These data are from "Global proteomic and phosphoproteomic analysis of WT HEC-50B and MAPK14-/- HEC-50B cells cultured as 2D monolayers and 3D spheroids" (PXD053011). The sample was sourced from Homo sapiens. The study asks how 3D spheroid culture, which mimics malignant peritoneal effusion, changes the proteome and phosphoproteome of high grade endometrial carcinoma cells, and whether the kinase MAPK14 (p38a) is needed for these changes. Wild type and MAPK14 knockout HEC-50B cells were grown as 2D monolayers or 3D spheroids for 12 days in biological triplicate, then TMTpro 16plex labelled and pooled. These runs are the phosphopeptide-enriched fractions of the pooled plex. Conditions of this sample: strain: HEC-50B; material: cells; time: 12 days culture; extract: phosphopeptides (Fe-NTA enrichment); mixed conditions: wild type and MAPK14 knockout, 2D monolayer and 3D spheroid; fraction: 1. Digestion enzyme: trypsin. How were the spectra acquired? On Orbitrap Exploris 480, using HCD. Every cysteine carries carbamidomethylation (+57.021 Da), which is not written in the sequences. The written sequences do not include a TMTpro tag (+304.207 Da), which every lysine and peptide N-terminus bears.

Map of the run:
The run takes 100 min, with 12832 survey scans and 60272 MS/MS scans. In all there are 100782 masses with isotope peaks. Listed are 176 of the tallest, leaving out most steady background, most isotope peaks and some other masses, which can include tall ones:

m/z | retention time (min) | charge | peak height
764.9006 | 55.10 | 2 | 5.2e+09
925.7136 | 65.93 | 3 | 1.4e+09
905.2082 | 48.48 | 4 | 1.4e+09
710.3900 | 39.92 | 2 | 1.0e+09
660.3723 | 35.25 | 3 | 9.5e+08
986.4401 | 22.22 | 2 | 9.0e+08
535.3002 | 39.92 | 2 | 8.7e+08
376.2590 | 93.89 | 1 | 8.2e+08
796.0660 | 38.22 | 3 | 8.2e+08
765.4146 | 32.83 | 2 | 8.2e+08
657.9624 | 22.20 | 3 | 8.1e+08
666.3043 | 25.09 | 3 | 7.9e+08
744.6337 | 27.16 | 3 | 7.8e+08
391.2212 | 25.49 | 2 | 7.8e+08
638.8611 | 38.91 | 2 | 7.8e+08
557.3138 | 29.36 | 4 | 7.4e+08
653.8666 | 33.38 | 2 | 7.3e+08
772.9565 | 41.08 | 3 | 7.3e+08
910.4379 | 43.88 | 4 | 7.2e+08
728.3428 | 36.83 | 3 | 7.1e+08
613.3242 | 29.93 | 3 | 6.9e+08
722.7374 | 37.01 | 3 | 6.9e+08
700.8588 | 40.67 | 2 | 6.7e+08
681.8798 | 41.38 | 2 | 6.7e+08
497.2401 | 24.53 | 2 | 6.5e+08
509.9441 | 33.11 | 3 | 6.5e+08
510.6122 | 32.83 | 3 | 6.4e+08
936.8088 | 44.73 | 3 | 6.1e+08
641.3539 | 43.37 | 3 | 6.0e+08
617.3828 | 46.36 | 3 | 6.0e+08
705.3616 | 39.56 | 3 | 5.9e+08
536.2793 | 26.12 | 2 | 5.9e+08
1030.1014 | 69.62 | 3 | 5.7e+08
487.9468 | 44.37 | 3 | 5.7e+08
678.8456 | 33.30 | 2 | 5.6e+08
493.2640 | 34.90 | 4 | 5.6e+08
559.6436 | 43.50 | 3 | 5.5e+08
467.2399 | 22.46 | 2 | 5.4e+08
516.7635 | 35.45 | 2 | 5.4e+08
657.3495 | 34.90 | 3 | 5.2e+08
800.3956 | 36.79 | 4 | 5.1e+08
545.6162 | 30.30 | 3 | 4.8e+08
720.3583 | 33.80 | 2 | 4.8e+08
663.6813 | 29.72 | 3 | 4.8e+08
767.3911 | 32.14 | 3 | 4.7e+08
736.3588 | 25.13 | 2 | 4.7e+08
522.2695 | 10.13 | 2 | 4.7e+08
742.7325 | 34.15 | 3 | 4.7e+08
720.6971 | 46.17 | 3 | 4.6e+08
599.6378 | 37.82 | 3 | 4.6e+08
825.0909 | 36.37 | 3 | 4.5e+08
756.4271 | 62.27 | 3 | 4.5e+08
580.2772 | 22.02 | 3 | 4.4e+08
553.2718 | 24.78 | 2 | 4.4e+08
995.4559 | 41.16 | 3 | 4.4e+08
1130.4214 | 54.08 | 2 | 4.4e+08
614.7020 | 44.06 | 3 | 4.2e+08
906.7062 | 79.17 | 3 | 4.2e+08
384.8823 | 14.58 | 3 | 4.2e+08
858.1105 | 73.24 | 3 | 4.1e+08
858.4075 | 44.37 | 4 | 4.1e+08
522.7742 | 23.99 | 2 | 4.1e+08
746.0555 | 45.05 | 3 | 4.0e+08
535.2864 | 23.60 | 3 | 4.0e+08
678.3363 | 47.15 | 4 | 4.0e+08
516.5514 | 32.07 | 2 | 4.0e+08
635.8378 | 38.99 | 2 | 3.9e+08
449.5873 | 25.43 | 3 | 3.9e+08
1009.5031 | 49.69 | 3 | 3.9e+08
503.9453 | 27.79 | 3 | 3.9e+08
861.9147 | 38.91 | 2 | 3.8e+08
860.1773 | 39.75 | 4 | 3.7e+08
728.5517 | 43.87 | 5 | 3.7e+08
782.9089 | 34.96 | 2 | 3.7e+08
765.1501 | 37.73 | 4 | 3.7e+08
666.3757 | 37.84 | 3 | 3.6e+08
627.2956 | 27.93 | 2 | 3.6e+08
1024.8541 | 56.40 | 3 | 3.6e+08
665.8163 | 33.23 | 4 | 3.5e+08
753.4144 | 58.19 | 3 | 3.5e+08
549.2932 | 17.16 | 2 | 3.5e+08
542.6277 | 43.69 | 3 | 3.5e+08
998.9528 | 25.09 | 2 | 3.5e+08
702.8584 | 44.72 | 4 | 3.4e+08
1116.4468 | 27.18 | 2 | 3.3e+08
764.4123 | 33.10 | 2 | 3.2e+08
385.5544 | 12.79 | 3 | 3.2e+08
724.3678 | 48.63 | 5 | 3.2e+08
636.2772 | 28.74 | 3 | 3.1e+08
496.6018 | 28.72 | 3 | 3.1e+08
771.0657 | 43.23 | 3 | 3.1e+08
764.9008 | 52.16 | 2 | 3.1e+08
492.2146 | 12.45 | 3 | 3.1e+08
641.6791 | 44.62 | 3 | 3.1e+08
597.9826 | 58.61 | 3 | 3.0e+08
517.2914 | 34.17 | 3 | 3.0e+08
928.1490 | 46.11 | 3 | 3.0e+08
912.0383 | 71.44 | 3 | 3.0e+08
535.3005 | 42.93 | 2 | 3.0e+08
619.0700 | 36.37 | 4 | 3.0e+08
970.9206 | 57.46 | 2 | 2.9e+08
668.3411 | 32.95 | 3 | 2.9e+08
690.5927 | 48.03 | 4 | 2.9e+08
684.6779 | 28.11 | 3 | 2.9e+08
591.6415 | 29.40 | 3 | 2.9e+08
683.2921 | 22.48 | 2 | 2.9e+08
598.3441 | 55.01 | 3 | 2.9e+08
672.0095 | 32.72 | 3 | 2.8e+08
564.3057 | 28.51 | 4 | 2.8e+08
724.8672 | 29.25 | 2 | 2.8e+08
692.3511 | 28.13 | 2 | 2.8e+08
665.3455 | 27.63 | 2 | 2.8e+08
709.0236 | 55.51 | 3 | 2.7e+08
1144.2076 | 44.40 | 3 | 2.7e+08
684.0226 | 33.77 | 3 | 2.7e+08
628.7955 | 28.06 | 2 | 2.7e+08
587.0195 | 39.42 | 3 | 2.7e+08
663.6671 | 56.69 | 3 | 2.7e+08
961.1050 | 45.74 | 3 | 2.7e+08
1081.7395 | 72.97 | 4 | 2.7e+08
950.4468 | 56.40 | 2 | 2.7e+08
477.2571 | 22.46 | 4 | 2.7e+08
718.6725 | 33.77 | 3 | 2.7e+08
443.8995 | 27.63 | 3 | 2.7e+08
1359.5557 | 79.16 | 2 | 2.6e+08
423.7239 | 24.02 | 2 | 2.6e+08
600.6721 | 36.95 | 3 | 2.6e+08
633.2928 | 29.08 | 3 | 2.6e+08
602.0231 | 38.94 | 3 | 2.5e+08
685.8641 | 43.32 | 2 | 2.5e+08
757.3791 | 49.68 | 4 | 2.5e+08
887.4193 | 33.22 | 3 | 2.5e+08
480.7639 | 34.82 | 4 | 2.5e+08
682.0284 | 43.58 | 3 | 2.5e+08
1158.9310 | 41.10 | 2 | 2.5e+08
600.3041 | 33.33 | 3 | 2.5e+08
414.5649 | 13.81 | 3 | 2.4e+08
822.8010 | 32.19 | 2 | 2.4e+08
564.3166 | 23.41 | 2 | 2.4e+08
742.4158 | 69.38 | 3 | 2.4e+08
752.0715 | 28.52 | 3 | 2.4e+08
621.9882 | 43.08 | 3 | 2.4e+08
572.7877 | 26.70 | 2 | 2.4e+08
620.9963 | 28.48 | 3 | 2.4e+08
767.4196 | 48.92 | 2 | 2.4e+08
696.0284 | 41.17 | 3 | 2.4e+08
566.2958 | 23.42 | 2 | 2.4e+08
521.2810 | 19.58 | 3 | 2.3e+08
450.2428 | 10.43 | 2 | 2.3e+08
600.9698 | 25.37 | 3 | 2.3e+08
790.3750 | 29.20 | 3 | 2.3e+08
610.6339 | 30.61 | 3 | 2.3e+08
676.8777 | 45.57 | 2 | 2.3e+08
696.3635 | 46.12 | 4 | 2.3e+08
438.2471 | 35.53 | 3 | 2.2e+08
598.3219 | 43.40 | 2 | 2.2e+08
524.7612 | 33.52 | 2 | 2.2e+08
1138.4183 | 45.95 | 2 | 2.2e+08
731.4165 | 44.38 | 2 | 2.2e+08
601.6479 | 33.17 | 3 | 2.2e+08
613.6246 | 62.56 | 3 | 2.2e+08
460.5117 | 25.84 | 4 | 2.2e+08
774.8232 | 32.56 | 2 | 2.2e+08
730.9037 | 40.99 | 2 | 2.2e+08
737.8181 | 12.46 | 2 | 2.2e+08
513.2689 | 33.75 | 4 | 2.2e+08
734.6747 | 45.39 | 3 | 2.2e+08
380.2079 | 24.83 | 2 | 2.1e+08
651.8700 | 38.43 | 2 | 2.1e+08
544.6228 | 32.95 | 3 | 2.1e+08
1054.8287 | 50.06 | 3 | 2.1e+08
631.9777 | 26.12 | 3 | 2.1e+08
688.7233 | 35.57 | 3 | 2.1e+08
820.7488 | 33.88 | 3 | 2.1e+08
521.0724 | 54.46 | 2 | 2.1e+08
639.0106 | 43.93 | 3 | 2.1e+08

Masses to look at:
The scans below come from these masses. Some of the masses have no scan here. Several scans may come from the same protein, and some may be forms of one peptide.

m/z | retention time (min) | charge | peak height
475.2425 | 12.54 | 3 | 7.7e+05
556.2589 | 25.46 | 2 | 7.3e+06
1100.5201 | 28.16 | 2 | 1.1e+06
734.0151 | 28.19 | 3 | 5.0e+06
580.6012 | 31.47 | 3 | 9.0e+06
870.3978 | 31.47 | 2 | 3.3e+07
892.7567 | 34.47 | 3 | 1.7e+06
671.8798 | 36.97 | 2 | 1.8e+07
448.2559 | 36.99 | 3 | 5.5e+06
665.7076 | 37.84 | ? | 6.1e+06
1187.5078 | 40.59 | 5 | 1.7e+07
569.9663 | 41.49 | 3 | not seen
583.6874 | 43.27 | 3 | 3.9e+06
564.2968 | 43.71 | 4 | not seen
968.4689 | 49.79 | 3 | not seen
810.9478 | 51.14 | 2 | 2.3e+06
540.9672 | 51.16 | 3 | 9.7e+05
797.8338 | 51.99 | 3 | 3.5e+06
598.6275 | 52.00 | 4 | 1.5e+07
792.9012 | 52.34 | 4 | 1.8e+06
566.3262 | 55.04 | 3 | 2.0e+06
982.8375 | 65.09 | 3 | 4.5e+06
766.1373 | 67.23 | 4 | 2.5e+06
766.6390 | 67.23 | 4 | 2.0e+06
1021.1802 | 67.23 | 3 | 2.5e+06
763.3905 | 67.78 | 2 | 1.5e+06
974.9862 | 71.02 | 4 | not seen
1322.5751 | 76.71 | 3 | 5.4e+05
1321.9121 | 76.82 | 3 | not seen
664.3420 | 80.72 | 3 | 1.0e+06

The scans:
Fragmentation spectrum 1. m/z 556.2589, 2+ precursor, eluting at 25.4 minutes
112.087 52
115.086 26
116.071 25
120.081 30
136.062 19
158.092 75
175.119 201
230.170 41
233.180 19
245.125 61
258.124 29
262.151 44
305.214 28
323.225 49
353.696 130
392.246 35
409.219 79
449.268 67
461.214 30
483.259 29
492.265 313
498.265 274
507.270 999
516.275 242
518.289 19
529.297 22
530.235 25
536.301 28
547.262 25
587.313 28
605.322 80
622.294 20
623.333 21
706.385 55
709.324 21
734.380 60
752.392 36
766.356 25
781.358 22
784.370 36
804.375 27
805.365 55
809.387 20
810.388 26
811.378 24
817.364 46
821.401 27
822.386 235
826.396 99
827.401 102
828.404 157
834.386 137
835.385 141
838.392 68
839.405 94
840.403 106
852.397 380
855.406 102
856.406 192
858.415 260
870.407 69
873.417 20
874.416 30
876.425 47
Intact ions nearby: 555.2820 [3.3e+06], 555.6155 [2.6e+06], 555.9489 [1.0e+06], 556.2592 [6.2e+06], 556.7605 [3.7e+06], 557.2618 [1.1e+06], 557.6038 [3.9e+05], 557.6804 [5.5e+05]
Marked peaks: imm(R-NH3) at 112.087; imm(F) at 120.081; y1-NH3 at 158.092; y1 at 175.119; y2-NH3 at 245.125; y2 at 262.151; whole tag at 305.214; b1 at 392.246; y3 at 409.219; b2 at 449.268; precursor-H3PO4^2+ at 507.270; b3-H2O at 518.289; b3 at 536.301; b4-H3PO4 at 605.322; y6-H3PO4 at 622.294; b5-H3PO4 at 752.392
Hits:
1) SGSS[+79.9663]FSR	0.90
2) SGS[+79.9663]SFSR	0.05
Too few site-determining ions to place the modification firmly.
Source protein: Phosphatidylinositol 4-phosphate 5-kinase type-1 alpha (PIP5K1A, Q99755)

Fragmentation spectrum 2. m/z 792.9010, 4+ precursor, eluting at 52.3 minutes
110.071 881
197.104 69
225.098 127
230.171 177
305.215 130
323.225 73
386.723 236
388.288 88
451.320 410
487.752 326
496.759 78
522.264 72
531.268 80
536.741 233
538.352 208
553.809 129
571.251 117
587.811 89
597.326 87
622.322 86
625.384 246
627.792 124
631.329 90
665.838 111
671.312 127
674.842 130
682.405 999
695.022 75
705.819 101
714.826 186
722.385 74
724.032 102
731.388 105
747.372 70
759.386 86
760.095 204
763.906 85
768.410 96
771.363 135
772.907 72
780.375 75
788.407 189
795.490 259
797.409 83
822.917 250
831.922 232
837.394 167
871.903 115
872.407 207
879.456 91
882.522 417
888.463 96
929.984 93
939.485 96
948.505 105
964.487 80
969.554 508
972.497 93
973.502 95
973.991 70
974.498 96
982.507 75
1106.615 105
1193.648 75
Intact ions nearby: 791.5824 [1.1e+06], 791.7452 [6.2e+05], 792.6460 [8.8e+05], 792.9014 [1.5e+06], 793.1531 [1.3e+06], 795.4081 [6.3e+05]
Marked peaks: imm(H) at 110.071; int. SH-CO at 197.104; int. SH at 225.098; whole tag at 305.215; b4-H3PO4^2+ at 386.723; y1 at 451.320; b6-H3PO4^2+ at 487.752; b7-H3PO4^2+ at 531.268; b6^2+ at 536.741; y2 at 538.352; y8^2+ at 553.809; b7-H2O^2+ at 571.251; b8-H3PO4^2+ at 587.811; y9^2+ at 597.326; y3 at 625.384; b8-H2O^2+ at 627.792; b9-H3PO4^2+ at 631.329; b9-H2O^2+ at 671.312; b10-H3PO4^2+ at 674.842; y4 at 682.405; b10-H2O^2+ at 714.826; b11-H3PO4^2+ at 731.388; b11-H2O^2+ at 771.363; b11^2+ at 780.375; y5 at 795.490; b13-H3PO4^2+ at 831.922; b12^2+ at 837.394; b13-H2O^2+ at 871.903; b13-H2O^2+ M+1 at 872.407; y6 at 882.522; b14-H3PO4^2+ at 888.463; y16^2+ at 948.505; y7 at 969.554; b6-H3PO4 at 974.498; b16-H3PO4^2+ at 982.507; y8 at 1106.615; y9 at 1193.648
Hits:
1) RQNS[+79.9663]SDSISSLNSITSHSSIGSSK via the M+1 peak	0.95
Source protein: Neuron navigator 1 (NAV1, Q8NEY1)

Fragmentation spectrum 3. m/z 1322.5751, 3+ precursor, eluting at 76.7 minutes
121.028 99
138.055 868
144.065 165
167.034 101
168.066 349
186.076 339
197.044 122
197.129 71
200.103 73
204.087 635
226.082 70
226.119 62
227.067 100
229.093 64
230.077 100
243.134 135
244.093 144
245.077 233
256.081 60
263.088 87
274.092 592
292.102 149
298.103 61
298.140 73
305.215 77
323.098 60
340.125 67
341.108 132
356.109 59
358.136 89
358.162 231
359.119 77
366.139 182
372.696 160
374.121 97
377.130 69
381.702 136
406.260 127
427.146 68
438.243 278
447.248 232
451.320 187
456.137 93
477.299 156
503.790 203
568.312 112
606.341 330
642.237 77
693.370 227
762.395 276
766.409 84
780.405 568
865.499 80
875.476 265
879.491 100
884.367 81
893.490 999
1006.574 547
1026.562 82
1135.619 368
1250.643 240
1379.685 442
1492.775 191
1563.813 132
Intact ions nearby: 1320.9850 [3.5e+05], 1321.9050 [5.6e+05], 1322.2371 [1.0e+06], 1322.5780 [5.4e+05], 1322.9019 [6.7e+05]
Marked peaks: int. AQ at 200.103; int. EN-H2O at 226.082; int. NN at 229.093; int. ND at 230.077; int. LE at 243.134; int. EN at 244.093; y2-H2O at 245.077; y2 at 263.088; whole tag at 305.215; int. ENN-H2O at 340.125; int. EDE-H2O at 356.109; int. ENN at 358.136; int. LED at 358.162; y3-H2O at 359.119; int. EDE at 374.121; y3 at 377.130; b1 at 406.260; b2 at 477.299; b3 at 606.341; b4 at 693.370; b5-H2O at 762.395; b5 at 780.405; a6 at 865.499; b6-H2O at 875.476; b6 at 893.490; b7 at 1006.574; b8 at 1135.619; b9 at 1250.643; b10 at 1379.685; b11 at 1492.775; b12 at 1563.813
Hits:
1) TAESSLLEDEIAQGEELDS[+79.9663]LDGGDEIENNENDE via the M+2 peak	0.80
Source protein: Chromodomain-helicase-DNA-binding protein 7 (CHD7, Q9P2D1), if the peptide is right

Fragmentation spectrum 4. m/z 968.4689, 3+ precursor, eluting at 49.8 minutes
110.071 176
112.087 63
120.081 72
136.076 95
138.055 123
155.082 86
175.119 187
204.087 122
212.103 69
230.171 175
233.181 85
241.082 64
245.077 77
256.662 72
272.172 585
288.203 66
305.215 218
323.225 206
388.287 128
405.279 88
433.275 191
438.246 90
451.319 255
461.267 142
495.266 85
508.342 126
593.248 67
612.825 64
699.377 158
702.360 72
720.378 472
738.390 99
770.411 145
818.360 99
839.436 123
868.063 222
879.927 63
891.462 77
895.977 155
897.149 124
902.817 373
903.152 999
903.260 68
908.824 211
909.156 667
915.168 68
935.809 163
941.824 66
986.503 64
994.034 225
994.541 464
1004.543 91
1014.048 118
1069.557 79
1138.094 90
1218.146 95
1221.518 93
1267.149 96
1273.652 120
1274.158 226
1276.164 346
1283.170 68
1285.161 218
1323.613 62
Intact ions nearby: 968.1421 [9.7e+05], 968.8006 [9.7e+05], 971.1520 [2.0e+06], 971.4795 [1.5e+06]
Marked peaks: imm(H) at 110.071; imm(R-NH3) at 112.087; y1 at 175.119; y2 at 272.172; whole tag at 305.215; a1 at 405.279; b1 at 433.275; y4-H3PO4 at 438.246; y5-H3PO4 at 495.266; y5 at 593.248; b8^2+ at 612.825; b3 at 699.377; y7-H3PO4 at 720.378; b4 at 770.411; y7 at 818.360; b12^2+ at 839.436; b13^2+ at 895.977; b15-H3PO4^2+ at 994.034; b15-H3PO4^2+ M+1 at 994.541
Hits:
1) QHEAPSNRPLNELLT[+79.9663]PQGPS[+79.9663]PR via the M+1 peak	0.99
Source protein: Serine/threonine-protein kinase A-Raf (ARAF, P10398)

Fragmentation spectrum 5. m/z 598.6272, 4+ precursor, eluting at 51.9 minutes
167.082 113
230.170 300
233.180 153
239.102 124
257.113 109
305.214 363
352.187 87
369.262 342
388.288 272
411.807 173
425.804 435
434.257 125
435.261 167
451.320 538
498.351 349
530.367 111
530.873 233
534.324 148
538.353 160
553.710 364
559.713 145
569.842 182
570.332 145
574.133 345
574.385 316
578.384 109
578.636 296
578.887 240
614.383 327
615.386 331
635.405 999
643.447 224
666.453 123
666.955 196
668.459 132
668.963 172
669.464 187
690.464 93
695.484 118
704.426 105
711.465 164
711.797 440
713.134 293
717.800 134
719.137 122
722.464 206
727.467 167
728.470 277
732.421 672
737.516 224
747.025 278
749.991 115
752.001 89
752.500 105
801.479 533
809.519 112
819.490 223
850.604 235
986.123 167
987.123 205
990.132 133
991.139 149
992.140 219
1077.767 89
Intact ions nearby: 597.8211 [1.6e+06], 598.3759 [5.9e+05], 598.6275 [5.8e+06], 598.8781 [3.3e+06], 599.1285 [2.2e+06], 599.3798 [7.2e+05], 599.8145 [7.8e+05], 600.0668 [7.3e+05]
Marked peaks: whole tag at 305.214; b1^2+ at 369.262; b2^2+ at 425.804; y1 at 451.320; b5^3+ at 498.351; b4^2+ at 530.873; y2 at 538.353; precursor-H3PO4^4+ at 574.133; precursor-H3PO4^4+ M+1 at 574.385; y3 at 635.405; int. PLK at 643.447; y4-H3PO4 at 704.426; y8-H3PO4^2+ at 722.464; b1 at 737.516; b5^2+ at 747.025; y5-H3PO4 at 801.479; b2 at 850.604
Hits:
1) KIPLKPS[+79.9663]PSK	0.99
Source protein: Phosphatidylinositol 4-phosphate 5-kinase type-1 alpha (PIP5K1A, Q99755) (or a close relative)

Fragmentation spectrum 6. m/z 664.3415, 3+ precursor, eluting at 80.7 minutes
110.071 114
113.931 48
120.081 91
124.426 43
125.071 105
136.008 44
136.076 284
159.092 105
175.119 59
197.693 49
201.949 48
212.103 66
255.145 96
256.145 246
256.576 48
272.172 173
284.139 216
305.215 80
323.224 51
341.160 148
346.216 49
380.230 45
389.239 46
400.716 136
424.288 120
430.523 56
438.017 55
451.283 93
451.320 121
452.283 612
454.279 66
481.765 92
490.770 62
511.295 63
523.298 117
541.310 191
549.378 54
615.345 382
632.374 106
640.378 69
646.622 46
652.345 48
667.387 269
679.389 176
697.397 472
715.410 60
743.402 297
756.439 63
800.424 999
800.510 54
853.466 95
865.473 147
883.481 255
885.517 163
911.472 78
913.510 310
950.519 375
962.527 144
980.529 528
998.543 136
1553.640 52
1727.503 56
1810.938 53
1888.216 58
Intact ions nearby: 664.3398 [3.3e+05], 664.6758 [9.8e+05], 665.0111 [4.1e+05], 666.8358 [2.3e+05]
Marked peaks: imm(F) at 120.081; imm(Y) at 136.076; imm(W) at 159.092; y1 at 175.119; y2-NH3 at 255.145; int. PW-CO at 256.145; y2 at 272.172; int. PW at 284.139; whole tag at 305.215; int. PWG at 341.160; a1 at 424.288; b1 at 452.283; y4-H3PO4 at 454.279; y9-H3PO4^2+ at 490.770; y5-H3PO4 at 541.310; b2 at 615.345; y6-H3PO4 at 640.378; y7-H3PO4 at 697.397; a3 at 715.410; b3 at 743.402; b4 at 800.424; y8-H3PO4 at 883.481; a5 at 885.517; b5 at 913.510; y9-H3PO4 at 980.529
Hits:
1) FYQGLPWGVSS[+79.9663]LPR	0.85
2) FYQGLPWGVS[+79.9663]SLPR	0.15
Too few site-determining ions to place the modification firmly.
Source protein: APC membrane recruitment protein 1 (AMER1, Q5JTC6)

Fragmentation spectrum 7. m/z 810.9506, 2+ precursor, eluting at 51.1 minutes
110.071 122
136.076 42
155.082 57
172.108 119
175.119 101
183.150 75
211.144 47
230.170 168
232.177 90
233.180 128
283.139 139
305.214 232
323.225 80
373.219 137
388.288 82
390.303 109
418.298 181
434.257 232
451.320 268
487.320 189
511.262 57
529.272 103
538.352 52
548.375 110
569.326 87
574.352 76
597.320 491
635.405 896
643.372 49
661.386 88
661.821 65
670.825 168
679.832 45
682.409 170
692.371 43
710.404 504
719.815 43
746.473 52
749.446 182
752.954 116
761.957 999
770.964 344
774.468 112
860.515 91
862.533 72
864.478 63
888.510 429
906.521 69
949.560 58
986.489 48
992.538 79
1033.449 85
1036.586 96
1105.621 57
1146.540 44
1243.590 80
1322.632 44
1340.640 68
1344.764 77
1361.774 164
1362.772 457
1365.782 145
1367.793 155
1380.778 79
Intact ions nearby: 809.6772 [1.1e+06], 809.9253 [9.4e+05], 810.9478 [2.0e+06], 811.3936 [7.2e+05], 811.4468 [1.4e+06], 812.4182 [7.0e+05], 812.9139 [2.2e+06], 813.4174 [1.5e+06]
Marked peaks: whole tag at 305.214; a1 at 390.303; b1 at 418.298; y1 at 451.320; b2-H3PO4 at 487.320; y2 at 538.352; b3-H3PO4 at 574.352; y3 at 635.405; b4-H3PO4 at 661.386; y4 at 749.446; precursor-H3PO4^2+ at 761.957; b5-H3PO4 at 774.468; y5 at 862.533; b6-H3PO4 at 888.510; y6 at 949.560; b6 at 986.489; y7 at 1036.586; y8-H3PO4 at 1105.621
Hits:
1) LS[+79.9663]SSLNPSK	0.95
2) LSS[+79.9663]SLNPSK	0.05
Too few site-determining ions to place the modification firmly.
Source protein: Serine/threonine-protein kinase ATR (ATR, Q13535)

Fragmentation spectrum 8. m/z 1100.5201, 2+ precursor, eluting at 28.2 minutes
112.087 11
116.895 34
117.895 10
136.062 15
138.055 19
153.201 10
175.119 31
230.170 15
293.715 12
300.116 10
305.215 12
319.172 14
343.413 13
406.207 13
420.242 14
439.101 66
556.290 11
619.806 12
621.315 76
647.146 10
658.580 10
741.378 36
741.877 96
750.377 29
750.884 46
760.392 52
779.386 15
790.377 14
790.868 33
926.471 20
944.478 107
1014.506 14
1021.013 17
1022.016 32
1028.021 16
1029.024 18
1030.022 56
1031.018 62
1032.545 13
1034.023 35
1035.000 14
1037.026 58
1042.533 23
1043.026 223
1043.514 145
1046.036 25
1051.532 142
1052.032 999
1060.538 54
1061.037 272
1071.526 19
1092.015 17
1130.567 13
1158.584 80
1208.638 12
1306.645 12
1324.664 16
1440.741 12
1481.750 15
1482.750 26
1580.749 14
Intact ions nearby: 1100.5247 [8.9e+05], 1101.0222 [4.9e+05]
Marked peaks: imm(R-NH3) at 112.087; y1 at 175.119; whole tag at 305.215; y3 at 319.172; y4 at 406.207; b4 at 621.315; y16-H3PO4^2+ at 741.378; y8 at 760.392; b6 at 779.386; y10-H2O at 926.471; y10 at 944.478; b8 at 1032.545; precursor-H3PO4^2+ at 1051.532; precursor-NH3^2+ at 1092.015; b10-H3PO4 at 1158.584; y16-H3PO4 at 1481.750; y16-H3PO4 M+1 at 1482.750
Hits:
1) GGSDGTPRGS[+79.9663]PSPASVSSGR	0.85
Source protein: Serine/threonine-protein kinase A-Raf (ARAF, P10398)

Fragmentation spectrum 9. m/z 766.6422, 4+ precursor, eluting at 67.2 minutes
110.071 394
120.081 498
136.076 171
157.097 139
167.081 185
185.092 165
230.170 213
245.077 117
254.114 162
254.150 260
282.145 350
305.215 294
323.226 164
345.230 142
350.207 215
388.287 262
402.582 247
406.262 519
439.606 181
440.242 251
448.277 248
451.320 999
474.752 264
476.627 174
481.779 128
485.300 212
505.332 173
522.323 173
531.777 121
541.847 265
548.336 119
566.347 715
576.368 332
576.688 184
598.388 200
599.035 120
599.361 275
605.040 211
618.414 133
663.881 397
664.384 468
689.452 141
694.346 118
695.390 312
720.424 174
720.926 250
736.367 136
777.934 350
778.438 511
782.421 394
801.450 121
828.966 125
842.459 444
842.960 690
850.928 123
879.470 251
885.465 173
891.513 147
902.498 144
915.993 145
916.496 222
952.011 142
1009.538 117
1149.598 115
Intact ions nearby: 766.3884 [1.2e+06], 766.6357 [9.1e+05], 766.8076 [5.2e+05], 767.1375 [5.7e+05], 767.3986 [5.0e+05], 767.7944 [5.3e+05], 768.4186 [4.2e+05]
Marked peaks: imm(F) at 120.081; int. PS-CO at 157.097; int. PS-H2O at 167.081; int. PS at 185.092; int. DE at 245.077; whole tag at 305.215; b1 at 406.262; y5^2+ at 440.242; y1 at 451.320; y6-H3PO4^2+ at 474.752; b2-H2O at 485.300; y7-H3PO4^2+ at 531.777; b4^2+ at 541.847; y2-H2O at 548.336; y2 at 566.347; b5^2+ at 599.361; b6^2+ at 663.881; b6^2+ M+1 at 664.384; y3 at 695.390; b7^2+ at 720.424; b7^2+ M+1 at 720.926; b8^2+ at 777.934; b8^2+ M+1 at 778.438; y4 at 782.421; b9^2+ at 842.459; b9^2+ M+1 at 842.960; y5 at 879.470; b10^2+ at 915.993; b10^2+ M+1 at 916.496
Hits:
1) TPFKDEIDEFANS[+79.9663]PSEDK via the M+2 peak	0.98
Source protein: Chromodomain-helicase-DNA-binding protein 7 (CHD7, Q9P2D1)

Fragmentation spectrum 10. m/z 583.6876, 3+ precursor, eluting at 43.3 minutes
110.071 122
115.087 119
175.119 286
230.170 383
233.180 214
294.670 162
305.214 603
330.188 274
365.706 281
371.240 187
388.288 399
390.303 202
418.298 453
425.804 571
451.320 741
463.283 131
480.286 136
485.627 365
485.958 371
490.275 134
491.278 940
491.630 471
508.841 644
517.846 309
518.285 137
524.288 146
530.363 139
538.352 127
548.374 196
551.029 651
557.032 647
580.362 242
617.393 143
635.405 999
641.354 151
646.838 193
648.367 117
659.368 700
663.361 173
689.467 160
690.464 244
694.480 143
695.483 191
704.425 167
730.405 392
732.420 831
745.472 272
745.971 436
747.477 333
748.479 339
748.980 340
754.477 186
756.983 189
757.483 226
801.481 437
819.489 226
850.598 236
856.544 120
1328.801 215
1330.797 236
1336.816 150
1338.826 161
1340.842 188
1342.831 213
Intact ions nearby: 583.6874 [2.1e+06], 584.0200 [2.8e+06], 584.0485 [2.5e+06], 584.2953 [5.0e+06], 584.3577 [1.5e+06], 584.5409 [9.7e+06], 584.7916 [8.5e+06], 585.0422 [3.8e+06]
Compared with scan 5, the neutral mass is about 642.44 Da lighter. Shared peaks include that scan's y1, y2 and y3. Shifted by that mass, divided by the ion's charge: that scan's b5^2+ to 425.804 (b2^2+ here).
Marked peaks: whole tag at 305.214; a1 at 390.303; b1 at 418.298; b2^2+ at 425.804; y1 at 451.320; b4-H3PO4^2+ at 508.841; y2 at 538.352; precursor-H3PO4^3+ at 551.029; y3-H2O at 617.393; y3 at 635.405; b6-NH3^2+ at 641.354; y4-H3PO4 at 704.425; y5-H3PO4 at 801.481; b2 at 850.598
Hits:
1) LKPS[+79.9663]PSK	0.99
Source protein: Phosphatidylinositol 4-phosphate 5-kinase type-1 alpha (PIP5K1A, Q99755) (or a close relative)

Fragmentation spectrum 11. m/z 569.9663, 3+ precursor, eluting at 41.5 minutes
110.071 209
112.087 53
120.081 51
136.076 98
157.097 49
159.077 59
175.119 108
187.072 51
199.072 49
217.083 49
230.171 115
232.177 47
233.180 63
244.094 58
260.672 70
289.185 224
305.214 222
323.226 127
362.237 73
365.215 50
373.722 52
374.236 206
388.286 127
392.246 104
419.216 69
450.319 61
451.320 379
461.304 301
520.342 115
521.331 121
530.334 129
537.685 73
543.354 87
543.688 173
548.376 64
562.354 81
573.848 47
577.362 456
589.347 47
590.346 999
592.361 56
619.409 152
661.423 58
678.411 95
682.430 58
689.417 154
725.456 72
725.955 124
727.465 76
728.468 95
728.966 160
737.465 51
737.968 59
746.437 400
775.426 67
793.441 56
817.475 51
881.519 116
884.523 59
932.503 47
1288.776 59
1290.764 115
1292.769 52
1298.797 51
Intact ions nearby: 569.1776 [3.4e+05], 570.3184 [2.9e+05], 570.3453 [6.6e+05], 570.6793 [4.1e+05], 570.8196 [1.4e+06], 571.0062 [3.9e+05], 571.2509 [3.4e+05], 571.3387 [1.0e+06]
Marked peaks: int. VG at 157.097; int. TG at 159.077; int. AD at 187.072; int. DT-H2O at 199.072; int. DT at 217.083; int. GAD at 244.094; y2-H3PO4^2+ at 260.672; y3-H3PO4^2+ at 289.185; whole tag at 305.214; b1 at 362.237; y1 at 451.320; b2 at 461.304; y2-H3PO4 at 520.342; a3 at 562.354; y3-H3PO4 at 577.362; b3 at 590.346; a4 at 661.423; y4-H3PO4 at 678.411; b4 at 689.417; b5 at 746.437; y5-H3PO4 at 793.441; b6 at 817.475; b7 at 932.503
Hits:
1) GVEVGADTGS[+79.9663]K	0.99
Source protein: Chromodomain-helicase-DNA-binding protein 7 (CHD7, Q9P2D1)

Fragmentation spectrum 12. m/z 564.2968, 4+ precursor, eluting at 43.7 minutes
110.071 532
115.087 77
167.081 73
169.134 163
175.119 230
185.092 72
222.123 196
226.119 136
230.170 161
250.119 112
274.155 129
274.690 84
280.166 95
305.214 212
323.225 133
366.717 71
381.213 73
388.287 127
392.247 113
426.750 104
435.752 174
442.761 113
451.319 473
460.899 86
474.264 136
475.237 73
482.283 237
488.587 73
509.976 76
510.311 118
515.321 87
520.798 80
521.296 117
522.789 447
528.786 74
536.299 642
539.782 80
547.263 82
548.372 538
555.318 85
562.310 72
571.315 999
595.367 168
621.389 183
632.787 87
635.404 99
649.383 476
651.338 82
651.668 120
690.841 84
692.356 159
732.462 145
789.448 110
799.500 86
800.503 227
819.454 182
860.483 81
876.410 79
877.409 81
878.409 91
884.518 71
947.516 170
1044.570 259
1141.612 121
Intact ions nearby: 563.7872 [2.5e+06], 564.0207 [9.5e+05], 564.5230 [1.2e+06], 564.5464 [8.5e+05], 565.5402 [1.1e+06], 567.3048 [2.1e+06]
Marked peaks: imm(H) at 110.071; int. PS-H2O at 167.081; y1 at 175.119; int. PS at 185.092; whole tag at 305.214; y6^2+ at 366.717; y11^3+ at 381.213; b1 at 392.247; y9^2+ at 474.264; y4 at 482.283; y10^2+ at 522.789; b3 at 536.299; int. PPSAGH at 547.263; y11-H2O^2+ at 562.310; y11^2+ at 571.315; y5 at 595.367; a4 at 621.389; b4 at 649.383; y7 at 789.448; b6-H3PO4 at 819.454; y8 at 860.483; y9 at 947.516; y10 at 1044.570; y11 at 1141.612
Hits:
1) SSGLST[+79.9663]PVPPSAGHLAHVR	0.80
2) SSGLS[+79.9663]TPVPPSAGHLAHVR	0.20
Too few site-determining ions to place the modification firmly.
Source protein: KN motif and ankyrin repeat domain-containing protein 2 (KANK2, Q63ZY3)

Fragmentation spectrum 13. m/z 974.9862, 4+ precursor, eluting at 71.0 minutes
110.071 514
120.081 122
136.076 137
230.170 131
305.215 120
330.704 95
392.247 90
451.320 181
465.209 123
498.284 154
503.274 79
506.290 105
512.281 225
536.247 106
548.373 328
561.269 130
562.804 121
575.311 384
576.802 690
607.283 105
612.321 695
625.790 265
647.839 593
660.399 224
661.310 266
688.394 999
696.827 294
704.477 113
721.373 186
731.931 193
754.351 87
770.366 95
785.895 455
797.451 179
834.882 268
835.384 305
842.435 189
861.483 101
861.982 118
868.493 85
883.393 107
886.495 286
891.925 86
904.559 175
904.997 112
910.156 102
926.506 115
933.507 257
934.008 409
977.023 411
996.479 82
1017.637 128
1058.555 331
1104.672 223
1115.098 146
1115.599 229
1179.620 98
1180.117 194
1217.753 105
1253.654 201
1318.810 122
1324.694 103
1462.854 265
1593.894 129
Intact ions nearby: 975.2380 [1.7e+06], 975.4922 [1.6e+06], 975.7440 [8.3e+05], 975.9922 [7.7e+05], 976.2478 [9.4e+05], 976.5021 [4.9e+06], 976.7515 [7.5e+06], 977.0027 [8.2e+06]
Marked peaks: imm(H) at 110.071; imm(F) at 120.081; imm(Y) at 136.076; whole tag at 305.215; b1 at 392.247; y1 at 451.320; int. PTHE at 465.209; b2 at 506.290; b7-H3PO4^2+ at 512.281; int. PTHEA at 536.247; y2 at 548.373; b7^2+ at 561.269; b3-H3PO4 at 575.311; b8-H3PO4^2+ at 576.802; int. PTHEAA at 607.283; b9-H3PO4^2+ at 612.321; b8^2+ at 625.790; b10-H3PO4^2+ at 647.839; b9^2+ at 661.310; b4-H3PO4 at 688.394; b10^2+ at 696.827; y3 at 704.477; b11-H3PO4^2+ at 721.373; y11^2+ at 731.931; b11^2+ at 770.366; b12-H3PO4^2+ at 785.895; y12^2+ at 797.451; b12^2+ at 834.882; b12^2+ M+1 at 835.384; b13-H3PO4^2+ at 842.435; y13^2+ at 861.483; y13^2+ M+1 at 861.982; b6-H3PO4 at 886.495; y5 at 904.559; y14^2+ at 904.997; y15^2+ at 933.507; y15^2+ M+1 at 934.008; y16^2+ at 977.023; y6 at 1017.637; y17^2+ at 1058.555; y7 at 1104.672; y18^2+ at 1115.098; y18^2+ M+1 at 1115.599; y19^2+ at 1179.620; y19^2+ M+1 at 1180.117; y8 at 1217.753; y9 at 1318.810; y11 at 1462.854; y12 at 1593.894
Hits:
1) SNS[+79.9663]IPTHEAAFELYSGSQMGSTLSLAERPK	0.98
Source protein: Neuron navigator 1 (NAV1, Q8NEY1)

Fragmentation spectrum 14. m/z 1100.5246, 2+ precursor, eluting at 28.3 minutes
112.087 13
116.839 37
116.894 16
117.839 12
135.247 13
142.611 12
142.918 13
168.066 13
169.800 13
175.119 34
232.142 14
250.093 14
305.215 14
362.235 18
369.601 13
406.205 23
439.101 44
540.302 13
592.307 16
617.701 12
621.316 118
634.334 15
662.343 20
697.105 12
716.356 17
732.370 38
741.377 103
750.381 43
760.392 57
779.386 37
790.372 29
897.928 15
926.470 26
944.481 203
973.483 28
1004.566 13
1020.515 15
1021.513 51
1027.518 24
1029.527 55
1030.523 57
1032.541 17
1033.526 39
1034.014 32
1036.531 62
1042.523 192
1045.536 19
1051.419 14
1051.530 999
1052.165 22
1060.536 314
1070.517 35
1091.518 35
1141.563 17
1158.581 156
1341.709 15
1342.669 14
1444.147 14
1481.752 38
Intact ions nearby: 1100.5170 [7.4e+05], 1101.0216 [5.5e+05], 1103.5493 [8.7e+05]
Same precursor as scan 8 and at about the same time. Recurring here: that scan's b4, b6, b8, y1, y4, y8 and y10.
Marked peaks: imm(R-NH3) at 112.087; y1 at 175.119; y2 at 232.142; whole tag at 305.215; b1 at 362.235; y4 at 406.205; y6 at 592.307; b4 at 621.316; y14-H3PO4^2+ at 662.343; y16-H3PO4^2+ at 741.377; y8 at 760.392; b6 at 779.386; y16^2+ at 790.372; b16^2+ at 897.928; y10-H2O at 926.470; y10 at 944.481; b8 at 1032.541; precursor-H3PO4^2+ at 1051.530; y12-H3PO4 at 1070.517; precursor-H2O^2+ at 1091.518; b10-H3PO4 at 1158.581; b12-H3PO4 at 1342.669; y16-H3PO4 at 1481.752
Hits:
1) GGSDGTPRGS[+79.9663]PSPASVSSGR	0.98
Source protein: Serine/threonine-protein kinase A-Raf (ARAF, P10398)

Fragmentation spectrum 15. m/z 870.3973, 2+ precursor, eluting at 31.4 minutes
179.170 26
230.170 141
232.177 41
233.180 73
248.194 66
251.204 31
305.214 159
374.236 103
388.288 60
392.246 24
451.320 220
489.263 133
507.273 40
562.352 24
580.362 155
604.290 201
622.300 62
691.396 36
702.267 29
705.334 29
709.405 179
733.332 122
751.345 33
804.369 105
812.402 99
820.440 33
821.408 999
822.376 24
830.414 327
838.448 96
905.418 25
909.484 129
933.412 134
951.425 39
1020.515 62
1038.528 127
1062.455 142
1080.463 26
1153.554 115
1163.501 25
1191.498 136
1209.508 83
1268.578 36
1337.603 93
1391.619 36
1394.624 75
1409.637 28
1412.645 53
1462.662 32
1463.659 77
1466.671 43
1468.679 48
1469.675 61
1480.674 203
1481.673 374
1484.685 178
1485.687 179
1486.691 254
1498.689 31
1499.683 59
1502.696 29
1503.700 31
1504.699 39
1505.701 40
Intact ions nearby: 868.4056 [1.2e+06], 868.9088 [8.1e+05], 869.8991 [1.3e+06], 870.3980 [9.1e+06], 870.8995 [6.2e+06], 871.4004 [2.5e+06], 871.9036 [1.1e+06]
Marked peaks: whole tag at 305.214; y1 at 451.320; y2-H2O at 562.352; y2 at 580.362; y3-H2O at 691.396; y3 at 709.405; b5-H3PO4 at 804.369; y4-H2O at 820.440; precursor-H3PO4^2+ at 821.408; y4 at 838.448; b6-H3PO4 at 933.412; b7-H3PO4 at 1062.455; b8-H3PO4 at 1191.498
Hits:
1) GS[+79.9663]EEDEEEK	0.85
2) S[+79.9663]GEEDEEEK	0.10
The order of two neighbouring residues is in doubt.
Source protein: Chromodomain-helicase-DNA-binding protein 7 (CHD7, Q9P2D1)

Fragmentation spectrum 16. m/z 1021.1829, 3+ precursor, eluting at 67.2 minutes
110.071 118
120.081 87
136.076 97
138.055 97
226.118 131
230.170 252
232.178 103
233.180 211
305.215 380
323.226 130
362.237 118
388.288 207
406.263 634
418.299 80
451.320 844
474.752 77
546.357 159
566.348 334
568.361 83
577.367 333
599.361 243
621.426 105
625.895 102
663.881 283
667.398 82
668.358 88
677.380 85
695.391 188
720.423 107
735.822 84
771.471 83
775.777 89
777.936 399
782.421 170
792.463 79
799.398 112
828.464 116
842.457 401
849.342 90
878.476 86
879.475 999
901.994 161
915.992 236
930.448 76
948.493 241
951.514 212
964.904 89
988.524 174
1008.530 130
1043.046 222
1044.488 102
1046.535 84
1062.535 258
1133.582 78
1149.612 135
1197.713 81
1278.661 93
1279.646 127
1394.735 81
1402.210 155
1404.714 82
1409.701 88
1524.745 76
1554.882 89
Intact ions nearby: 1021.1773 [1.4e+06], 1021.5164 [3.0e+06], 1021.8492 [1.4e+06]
Marked peaks: imm(F) at 120.081; whole tag at 305.215; b1 at 406.263; y1 at 451.320; y6-H3PO4^2+ at 474.752; y2 at 566.348; b5^2+ at 599.361; b6^2+ at 663.881; y3-H2O at 677.380; y3 at 695.391; b7^2+ at 720.423; b8^2+ at 777.936; y4 at 782.421; int. PFKD at 792.463; b9^2+ at 842.457; y5 at 879.475; b10^2+ at 915.992; y6-H3PO4 at 948.493; b11^2+ at 951.514; precursor-H3PO4^3+ at 988.524; b12^2+ at 1008.530; b13-H3PO4^2+ at 1043.046; y7-H3PO4 at 1062.535; y8-H3PO4 at 1133.582; b5 at 1197.713; y17-H3PO4^2+ at 1279.646
Hits:
1) TPFKDEIDEFANS[+79.9663]PSEDK	0.99
Source protein: Chromodomain-helicase-DNA-binding protein 7 (CHD7, Q9P2D1)

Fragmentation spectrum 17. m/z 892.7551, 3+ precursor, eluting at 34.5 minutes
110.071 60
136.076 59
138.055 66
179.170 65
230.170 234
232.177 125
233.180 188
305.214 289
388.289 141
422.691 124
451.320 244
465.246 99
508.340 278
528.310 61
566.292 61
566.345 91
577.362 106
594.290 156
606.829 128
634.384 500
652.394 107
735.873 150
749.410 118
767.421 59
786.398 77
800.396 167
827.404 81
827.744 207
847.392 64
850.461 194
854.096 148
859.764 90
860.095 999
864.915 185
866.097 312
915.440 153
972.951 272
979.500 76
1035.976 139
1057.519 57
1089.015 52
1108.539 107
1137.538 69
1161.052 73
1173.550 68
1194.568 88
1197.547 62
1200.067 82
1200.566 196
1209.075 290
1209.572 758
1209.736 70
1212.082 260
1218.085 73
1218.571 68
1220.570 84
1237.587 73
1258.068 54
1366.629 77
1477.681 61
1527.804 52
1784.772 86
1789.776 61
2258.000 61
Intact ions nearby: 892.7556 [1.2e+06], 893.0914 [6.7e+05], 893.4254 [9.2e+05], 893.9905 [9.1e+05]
Marked peaks: whole tag at 305.214; y1 at 451.320; b1 at 465.246; y2 at 508.340; a2 at 566.292; y3-H3PO4 at 577.362; b2 at 594.290; b5^2+ at 606.829; y4-H3PO4 at 634.384; b7^2+ at 735.873; y5-H3PO4 at 749.410; b8^2+ at 800.396; y5 at 847.392; y6-H3PO4 at 850.461; precursor-H3PO4^3+ at 860.095; b9^2+ at 864.915; b10^2+ at 915.440; b11^2+ at 972.951; y7-H3PO4 at 979.500; b13-H3PO4^2+ at 1035.976; y14-H3PO4^2+ at 1057.519; y8-H3PO4 at 1108.539; y9-H3PO4 at 1237.587; y10-H3PO4 at 1366.629
Hits:
1) CEGKEEEEETDGS[+79.9663]GK	0.99
Source protein: Chromodomain-helicase-DNA-binding protein 7 (CHD7, Q9P2D1)

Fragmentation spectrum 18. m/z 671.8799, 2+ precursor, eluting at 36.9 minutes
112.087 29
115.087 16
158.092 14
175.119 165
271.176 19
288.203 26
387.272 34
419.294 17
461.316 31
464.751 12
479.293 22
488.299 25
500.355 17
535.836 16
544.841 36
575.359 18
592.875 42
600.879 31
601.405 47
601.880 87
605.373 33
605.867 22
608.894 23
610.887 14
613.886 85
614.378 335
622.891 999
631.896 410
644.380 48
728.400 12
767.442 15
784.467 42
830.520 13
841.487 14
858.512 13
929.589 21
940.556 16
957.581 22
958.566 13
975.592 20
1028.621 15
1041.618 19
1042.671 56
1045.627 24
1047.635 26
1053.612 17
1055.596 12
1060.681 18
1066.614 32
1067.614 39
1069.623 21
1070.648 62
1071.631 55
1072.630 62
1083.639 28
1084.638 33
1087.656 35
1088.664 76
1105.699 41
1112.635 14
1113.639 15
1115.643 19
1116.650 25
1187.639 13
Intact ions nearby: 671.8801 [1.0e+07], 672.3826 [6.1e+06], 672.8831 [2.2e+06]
Marked peaks: imm(R-NH3) at 112.087; y1-NH3 at 158.092; y1 at 175.119; y2-NH3 at 271.176; y2 at 288.203; y3 at 387.272; b1 at 461.316; b6-H3PO4^2+ at 479.293; y4 at 500.355; b7-H3PO4^2+ at 535.836; b2 at 575.359; y5 at 601.405; precursor-H3PO4^2+ at 622.891; b3-H3PO4 at 644.380; y7-H3PO4 at 784.467; b5-H3PO4 at 858.512; b6-H3PO4 at 957.581
Hits:
1) RNS[+79.9663]TIVLR	0.99
Source protein: Neuron navigator 1 (NAV1, Q8NEY1)

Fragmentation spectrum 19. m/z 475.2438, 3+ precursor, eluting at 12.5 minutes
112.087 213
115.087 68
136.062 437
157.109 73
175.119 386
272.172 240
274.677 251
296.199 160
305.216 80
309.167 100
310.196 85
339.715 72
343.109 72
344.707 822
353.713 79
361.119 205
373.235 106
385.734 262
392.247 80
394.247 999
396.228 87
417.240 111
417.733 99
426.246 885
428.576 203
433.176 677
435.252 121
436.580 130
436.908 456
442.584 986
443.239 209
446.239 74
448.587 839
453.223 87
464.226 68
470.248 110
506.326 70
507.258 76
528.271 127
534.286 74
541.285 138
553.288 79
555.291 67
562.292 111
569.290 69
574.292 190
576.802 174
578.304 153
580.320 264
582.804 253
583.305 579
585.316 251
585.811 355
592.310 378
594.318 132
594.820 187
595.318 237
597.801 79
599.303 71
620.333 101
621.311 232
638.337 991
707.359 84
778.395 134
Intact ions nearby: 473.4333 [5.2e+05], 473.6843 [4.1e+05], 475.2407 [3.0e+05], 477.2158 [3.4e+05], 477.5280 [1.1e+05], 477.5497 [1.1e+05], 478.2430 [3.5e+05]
Marked peaks: imm(R-NH3) at 112.087; y1-H2O at 157.109; y1 at 175.119; whole tag at 305.216; b4-H3PO4^2+ at 344.707; b1 at 392.247; precursor-H3PO4^3+ at 442.584; y4-H2O at 464.226; b6^2+ at 553.288; y5-H2O at 620.333; y5-NH3 at 621.311; y5 at 638.337
Hits:
1) SS[+79.9663]ARRYSGR	0.30
Source protein: Transcription factor Sp8 (SP8, Q8IXZ3), if the peptide is right

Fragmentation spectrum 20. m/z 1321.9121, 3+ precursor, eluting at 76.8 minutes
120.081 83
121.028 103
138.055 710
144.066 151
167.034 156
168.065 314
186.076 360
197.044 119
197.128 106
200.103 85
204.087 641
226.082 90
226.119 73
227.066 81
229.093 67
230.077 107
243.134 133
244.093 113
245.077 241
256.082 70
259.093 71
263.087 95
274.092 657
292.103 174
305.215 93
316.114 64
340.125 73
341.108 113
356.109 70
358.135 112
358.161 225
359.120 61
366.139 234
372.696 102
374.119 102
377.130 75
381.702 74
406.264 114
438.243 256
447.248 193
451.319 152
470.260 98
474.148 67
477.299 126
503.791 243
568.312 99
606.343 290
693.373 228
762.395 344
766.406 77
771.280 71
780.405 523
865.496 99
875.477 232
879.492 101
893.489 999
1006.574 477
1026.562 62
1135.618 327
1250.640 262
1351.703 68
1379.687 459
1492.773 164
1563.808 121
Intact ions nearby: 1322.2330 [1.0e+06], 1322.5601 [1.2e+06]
Marked peaks: int. AQ at 200.103; int. EN-H2O at 226.082; int. NN at 229.093; int. ND at 230.077; int. LE at 243.134; int. EN at 244.093; y2-H2O at 245.077; int. EE at 259.093; y2 at 263.087; whole tag at 305.215; int. GEE at 316.114; int. ENN-H2O at 340.125; int. EDE-H2O at 356.109; int. ENN at 358.135; int. LED at 358.161; y3-H2O at 359.120; int. EDE at 374.119; y3 at 377.130; b1 at 406.264; b2 at 477.299; b3 at 606.343; b4 at 693.373; b5-H2O at 762.395; b5 at 780.405; a6 at 865.496; b6-H2O at 875.477; b6 at 893.489; b7 at 1006.574; b8 at 1135.618; b9 at 1250.640; b10 at 1379.687; b11 at 1492.773; b12 at 1563.808
Hits:
1) TAESSLLEDEIAQGEELDS[+79.9663]LDGGDEIENNENDE	0.90
Source protein: Chromodomain-helicase-DNA-binding protein 7 (CHD7, Q9P2D1)

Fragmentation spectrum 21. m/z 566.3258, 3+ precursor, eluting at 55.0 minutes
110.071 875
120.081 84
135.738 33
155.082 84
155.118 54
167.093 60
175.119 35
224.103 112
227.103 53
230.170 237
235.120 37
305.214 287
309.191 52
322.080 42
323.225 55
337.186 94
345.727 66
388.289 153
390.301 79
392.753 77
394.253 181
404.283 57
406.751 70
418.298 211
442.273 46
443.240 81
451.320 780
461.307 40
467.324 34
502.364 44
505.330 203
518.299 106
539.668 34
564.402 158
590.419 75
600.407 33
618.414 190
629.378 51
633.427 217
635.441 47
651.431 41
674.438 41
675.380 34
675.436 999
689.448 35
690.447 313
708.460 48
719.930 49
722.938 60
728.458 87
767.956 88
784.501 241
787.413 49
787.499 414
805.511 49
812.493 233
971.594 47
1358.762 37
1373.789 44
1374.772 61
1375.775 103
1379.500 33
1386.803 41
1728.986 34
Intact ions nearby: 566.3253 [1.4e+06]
Marked peaks: imm(H) at 110.071; int. PG at 155.082; int. HP at 235.120; whole tag at 305.214; int. PGS[+79.9663] at 322.080; y4-H3PO4^2+ at 345.727; a1 at 390.301; y5-H3PO4^2+ at 394.253; b5^2+ at 406.751; b1 at 418.298; y5^2+ at 443.240; y1 at 451.320; b2 at 505.330; b8-H3PO4^2+ at 518.299; y2 at 564.402; a3 at 590.419; b3-H2O at 600.407; b3 at 618.414; y3-H3PO4 at 633.427; b4 at 675.436; y4-H3PO4 at 690.447; a5 at 784.501; y5-H3PO4 at 787.499; b5 at 812.493
Hits:
1) ISLGHPGS[+79.9663]LK	0.99
Source protein: Neuron navigator 1 (NAV1, Q8NEY1)

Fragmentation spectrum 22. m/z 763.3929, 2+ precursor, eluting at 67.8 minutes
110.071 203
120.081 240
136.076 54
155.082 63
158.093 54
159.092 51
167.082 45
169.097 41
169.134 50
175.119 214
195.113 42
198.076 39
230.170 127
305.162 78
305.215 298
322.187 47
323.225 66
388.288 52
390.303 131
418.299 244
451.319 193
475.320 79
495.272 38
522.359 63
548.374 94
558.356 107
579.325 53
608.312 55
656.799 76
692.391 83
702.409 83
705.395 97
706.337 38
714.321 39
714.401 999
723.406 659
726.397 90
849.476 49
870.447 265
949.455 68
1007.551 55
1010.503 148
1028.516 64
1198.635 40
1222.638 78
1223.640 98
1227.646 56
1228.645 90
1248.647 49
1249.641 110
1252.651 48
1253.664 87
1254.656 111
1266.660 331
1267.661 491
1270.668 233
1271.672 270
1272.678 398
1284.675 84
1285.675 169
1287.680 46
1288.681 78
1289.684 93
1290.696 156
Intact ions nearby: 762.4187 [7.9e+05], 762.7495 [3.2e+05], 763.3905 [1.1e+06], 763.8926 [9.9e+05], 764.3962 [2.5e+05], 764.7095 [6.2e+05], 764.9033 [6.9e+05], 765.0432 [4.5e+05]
Marked peaks: imm(F) at 120.081; y1-NH3 at 158.093; y1 at 175.119; y2-NH3 at 305.162; whole tag at 305.215; y2 at 322.187; a1 at 390.303; b1 at 418.299; b2 at 475.320; b3-H3PO4 at 558.356; y5 at 579.325; b5-H3PO4 at 702.409; precursor-H3PO4^2+ at 714.401; y6 at 726.397; b6-H3PO4 at 849.476; y8 at 870.447; b8-H3PO4 at 1007.551; y10-H3PO4 at 1010.503
Hits:
1) IGT[+79.9663]GSFGTVFR	0.98
Source protein: Serine/threonine-protein kinase A-Raf (ARAF, P10398)

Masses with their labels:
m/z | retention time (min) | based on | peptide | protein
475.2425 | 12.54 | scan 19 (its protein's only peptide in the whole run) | SS[+79.9663]ARRYSGR (only a guess) | SP8, if the peptide is right (rests on one peptide)
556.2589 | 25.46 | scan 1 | SGSS[+79.9663]FSR (site uncertain) | PIP5K1A
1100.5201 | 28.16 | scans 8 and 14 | GGSDGTPRGS[+79.9663]PSPASVSSGR | ARAF
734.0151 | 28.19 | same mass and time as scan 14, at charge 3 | GGSDGTPRGS[+79.9663]PSPASVSSGR | ARAF
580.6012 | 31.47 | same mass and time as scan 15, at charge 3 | GS[+79.9663]EEDEEEK | CHD7
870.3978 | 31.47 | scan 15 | GS[+79.9663]EEDEEEK | CHD7
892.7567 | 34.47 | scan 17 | CEGKEEEEETDGS[+79.9663]GK | CHD7
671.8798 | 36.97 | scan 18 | RNS[+79.9663]TIVLR | NAV1
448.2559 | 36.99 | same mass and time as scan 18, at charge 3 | RNS[+79.9663]TIVLR | NAV1
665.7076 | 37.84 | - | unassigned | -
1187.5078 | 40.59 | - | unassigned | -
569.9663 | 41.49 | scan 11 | GVEVGADTGS[+79.9663]K | CHD7
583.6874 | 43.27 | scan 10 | LKPS[+79.9663]PSK | PIP5K1A (or a close relative)
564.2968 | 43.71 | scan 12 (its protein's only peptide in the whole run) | SSGLST[+79.9663]PVPPSAGHLAHVR (site uncertain) | KANK2 (rests on one peptide)
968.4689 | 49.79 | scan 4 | QHEAPSNRPLNELLT[+79.9663]PQGPS[+79.9663]PR via the M+1 peak | ARAF
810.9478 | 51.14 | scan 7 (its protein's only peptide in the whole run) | LS[+79.9663]SSLNPSK (site uncertain) | ATR (rests on one peptide)
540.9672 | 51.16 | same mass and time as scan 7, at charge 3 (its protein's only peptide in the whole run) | LS[+79.9663]SSLNPSK (site uncertain) | ATR (rests on one peptide)
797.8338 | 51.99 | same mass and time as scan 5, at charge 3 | KIPLKPS[+79.9663]PSK | PIP5K1A (or a close relative)
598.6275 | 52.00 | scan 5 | KIPLKPS[+79.9663]PSK | PIP5K1A (or a close relative)
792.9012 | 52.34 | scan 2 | RQNS[+79.9663]SDSISSLNSITSHSSIGSSK via the M+1 peak | NAV1
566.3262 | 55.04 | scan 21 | ISLGHPGS[+79.9663]LK | NAV1
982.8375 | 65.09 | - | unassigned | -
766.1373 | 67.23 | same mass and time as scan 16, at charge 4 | TPFKDEIDEFANS[+79.9663]PSEDK | CHD7
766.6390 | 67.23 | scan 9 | TPFKDEIDEFANS[+79.9663]PSEDK via the M+2 peak | CHD7
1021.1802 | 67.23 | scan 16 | TPFKDEIDEFANS[+79.9663]PSEDK | CHD7
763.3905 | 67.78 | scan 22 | IGT[+79.9663]GSFGTVFR | ARAF
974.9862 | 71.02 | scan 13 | SNS[+79.9663]IPTHEAAFELYSGSQMGSTLSLAERPK | NAV1
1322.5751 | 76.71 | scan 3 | TAESSLLEDEIAQGEELDS[+79.9663]LDGGDEIENNENDE via the M+2 peak (uncertain) | CHD7, if the peptide is right
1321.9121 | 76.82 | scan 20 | TAESSLLEDEIAQGEELDS[+79.9663]LDGGDEIENNENDE | CHD7
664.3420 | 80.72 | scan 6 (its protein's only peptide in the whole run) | FYQGLPWGVSS[+79.9663]LPR (site uncertain) | AMER1 (rests on one peptide)

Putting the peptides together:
- Scans 1, 5 and 10: 3 peptides of Phosphatidylinositol 4-phosphate 5-kinase type-1 alpha (PIP5K1A, Q99755). These scans cover residues 452-461 and 465-471 of its 562 residues. 2 of the peptides could also come from a close relative.
- Scans 2, 13, 18 and 21: 4 peptides of Neuron navigator 1 (NAV1, Q8NEY1). These scans cover residues 450-457, 521-530, 1012-1041 and 1178-1201 of its 1877 residues.
- Scans 4, 8, 14 and 22: 3 peptides of Serine/threonine-protein kinase A-Raf (ARAF, P10398). These scans cover residues 167-188, 248-267 and 316-326 of its 606 residues.
- Scans 9, 11, 15, 16, 17 and 20: 5 peptides of Chromodomain-helicase-DNA-binding protein 7 (CHD7, Q9P2D1). These scans cover residues 1862-1879, 2187-2201, 2220-2230, 2236-2244 and 2965-2997 of its 2997 residues. Scan 3 may belong here too.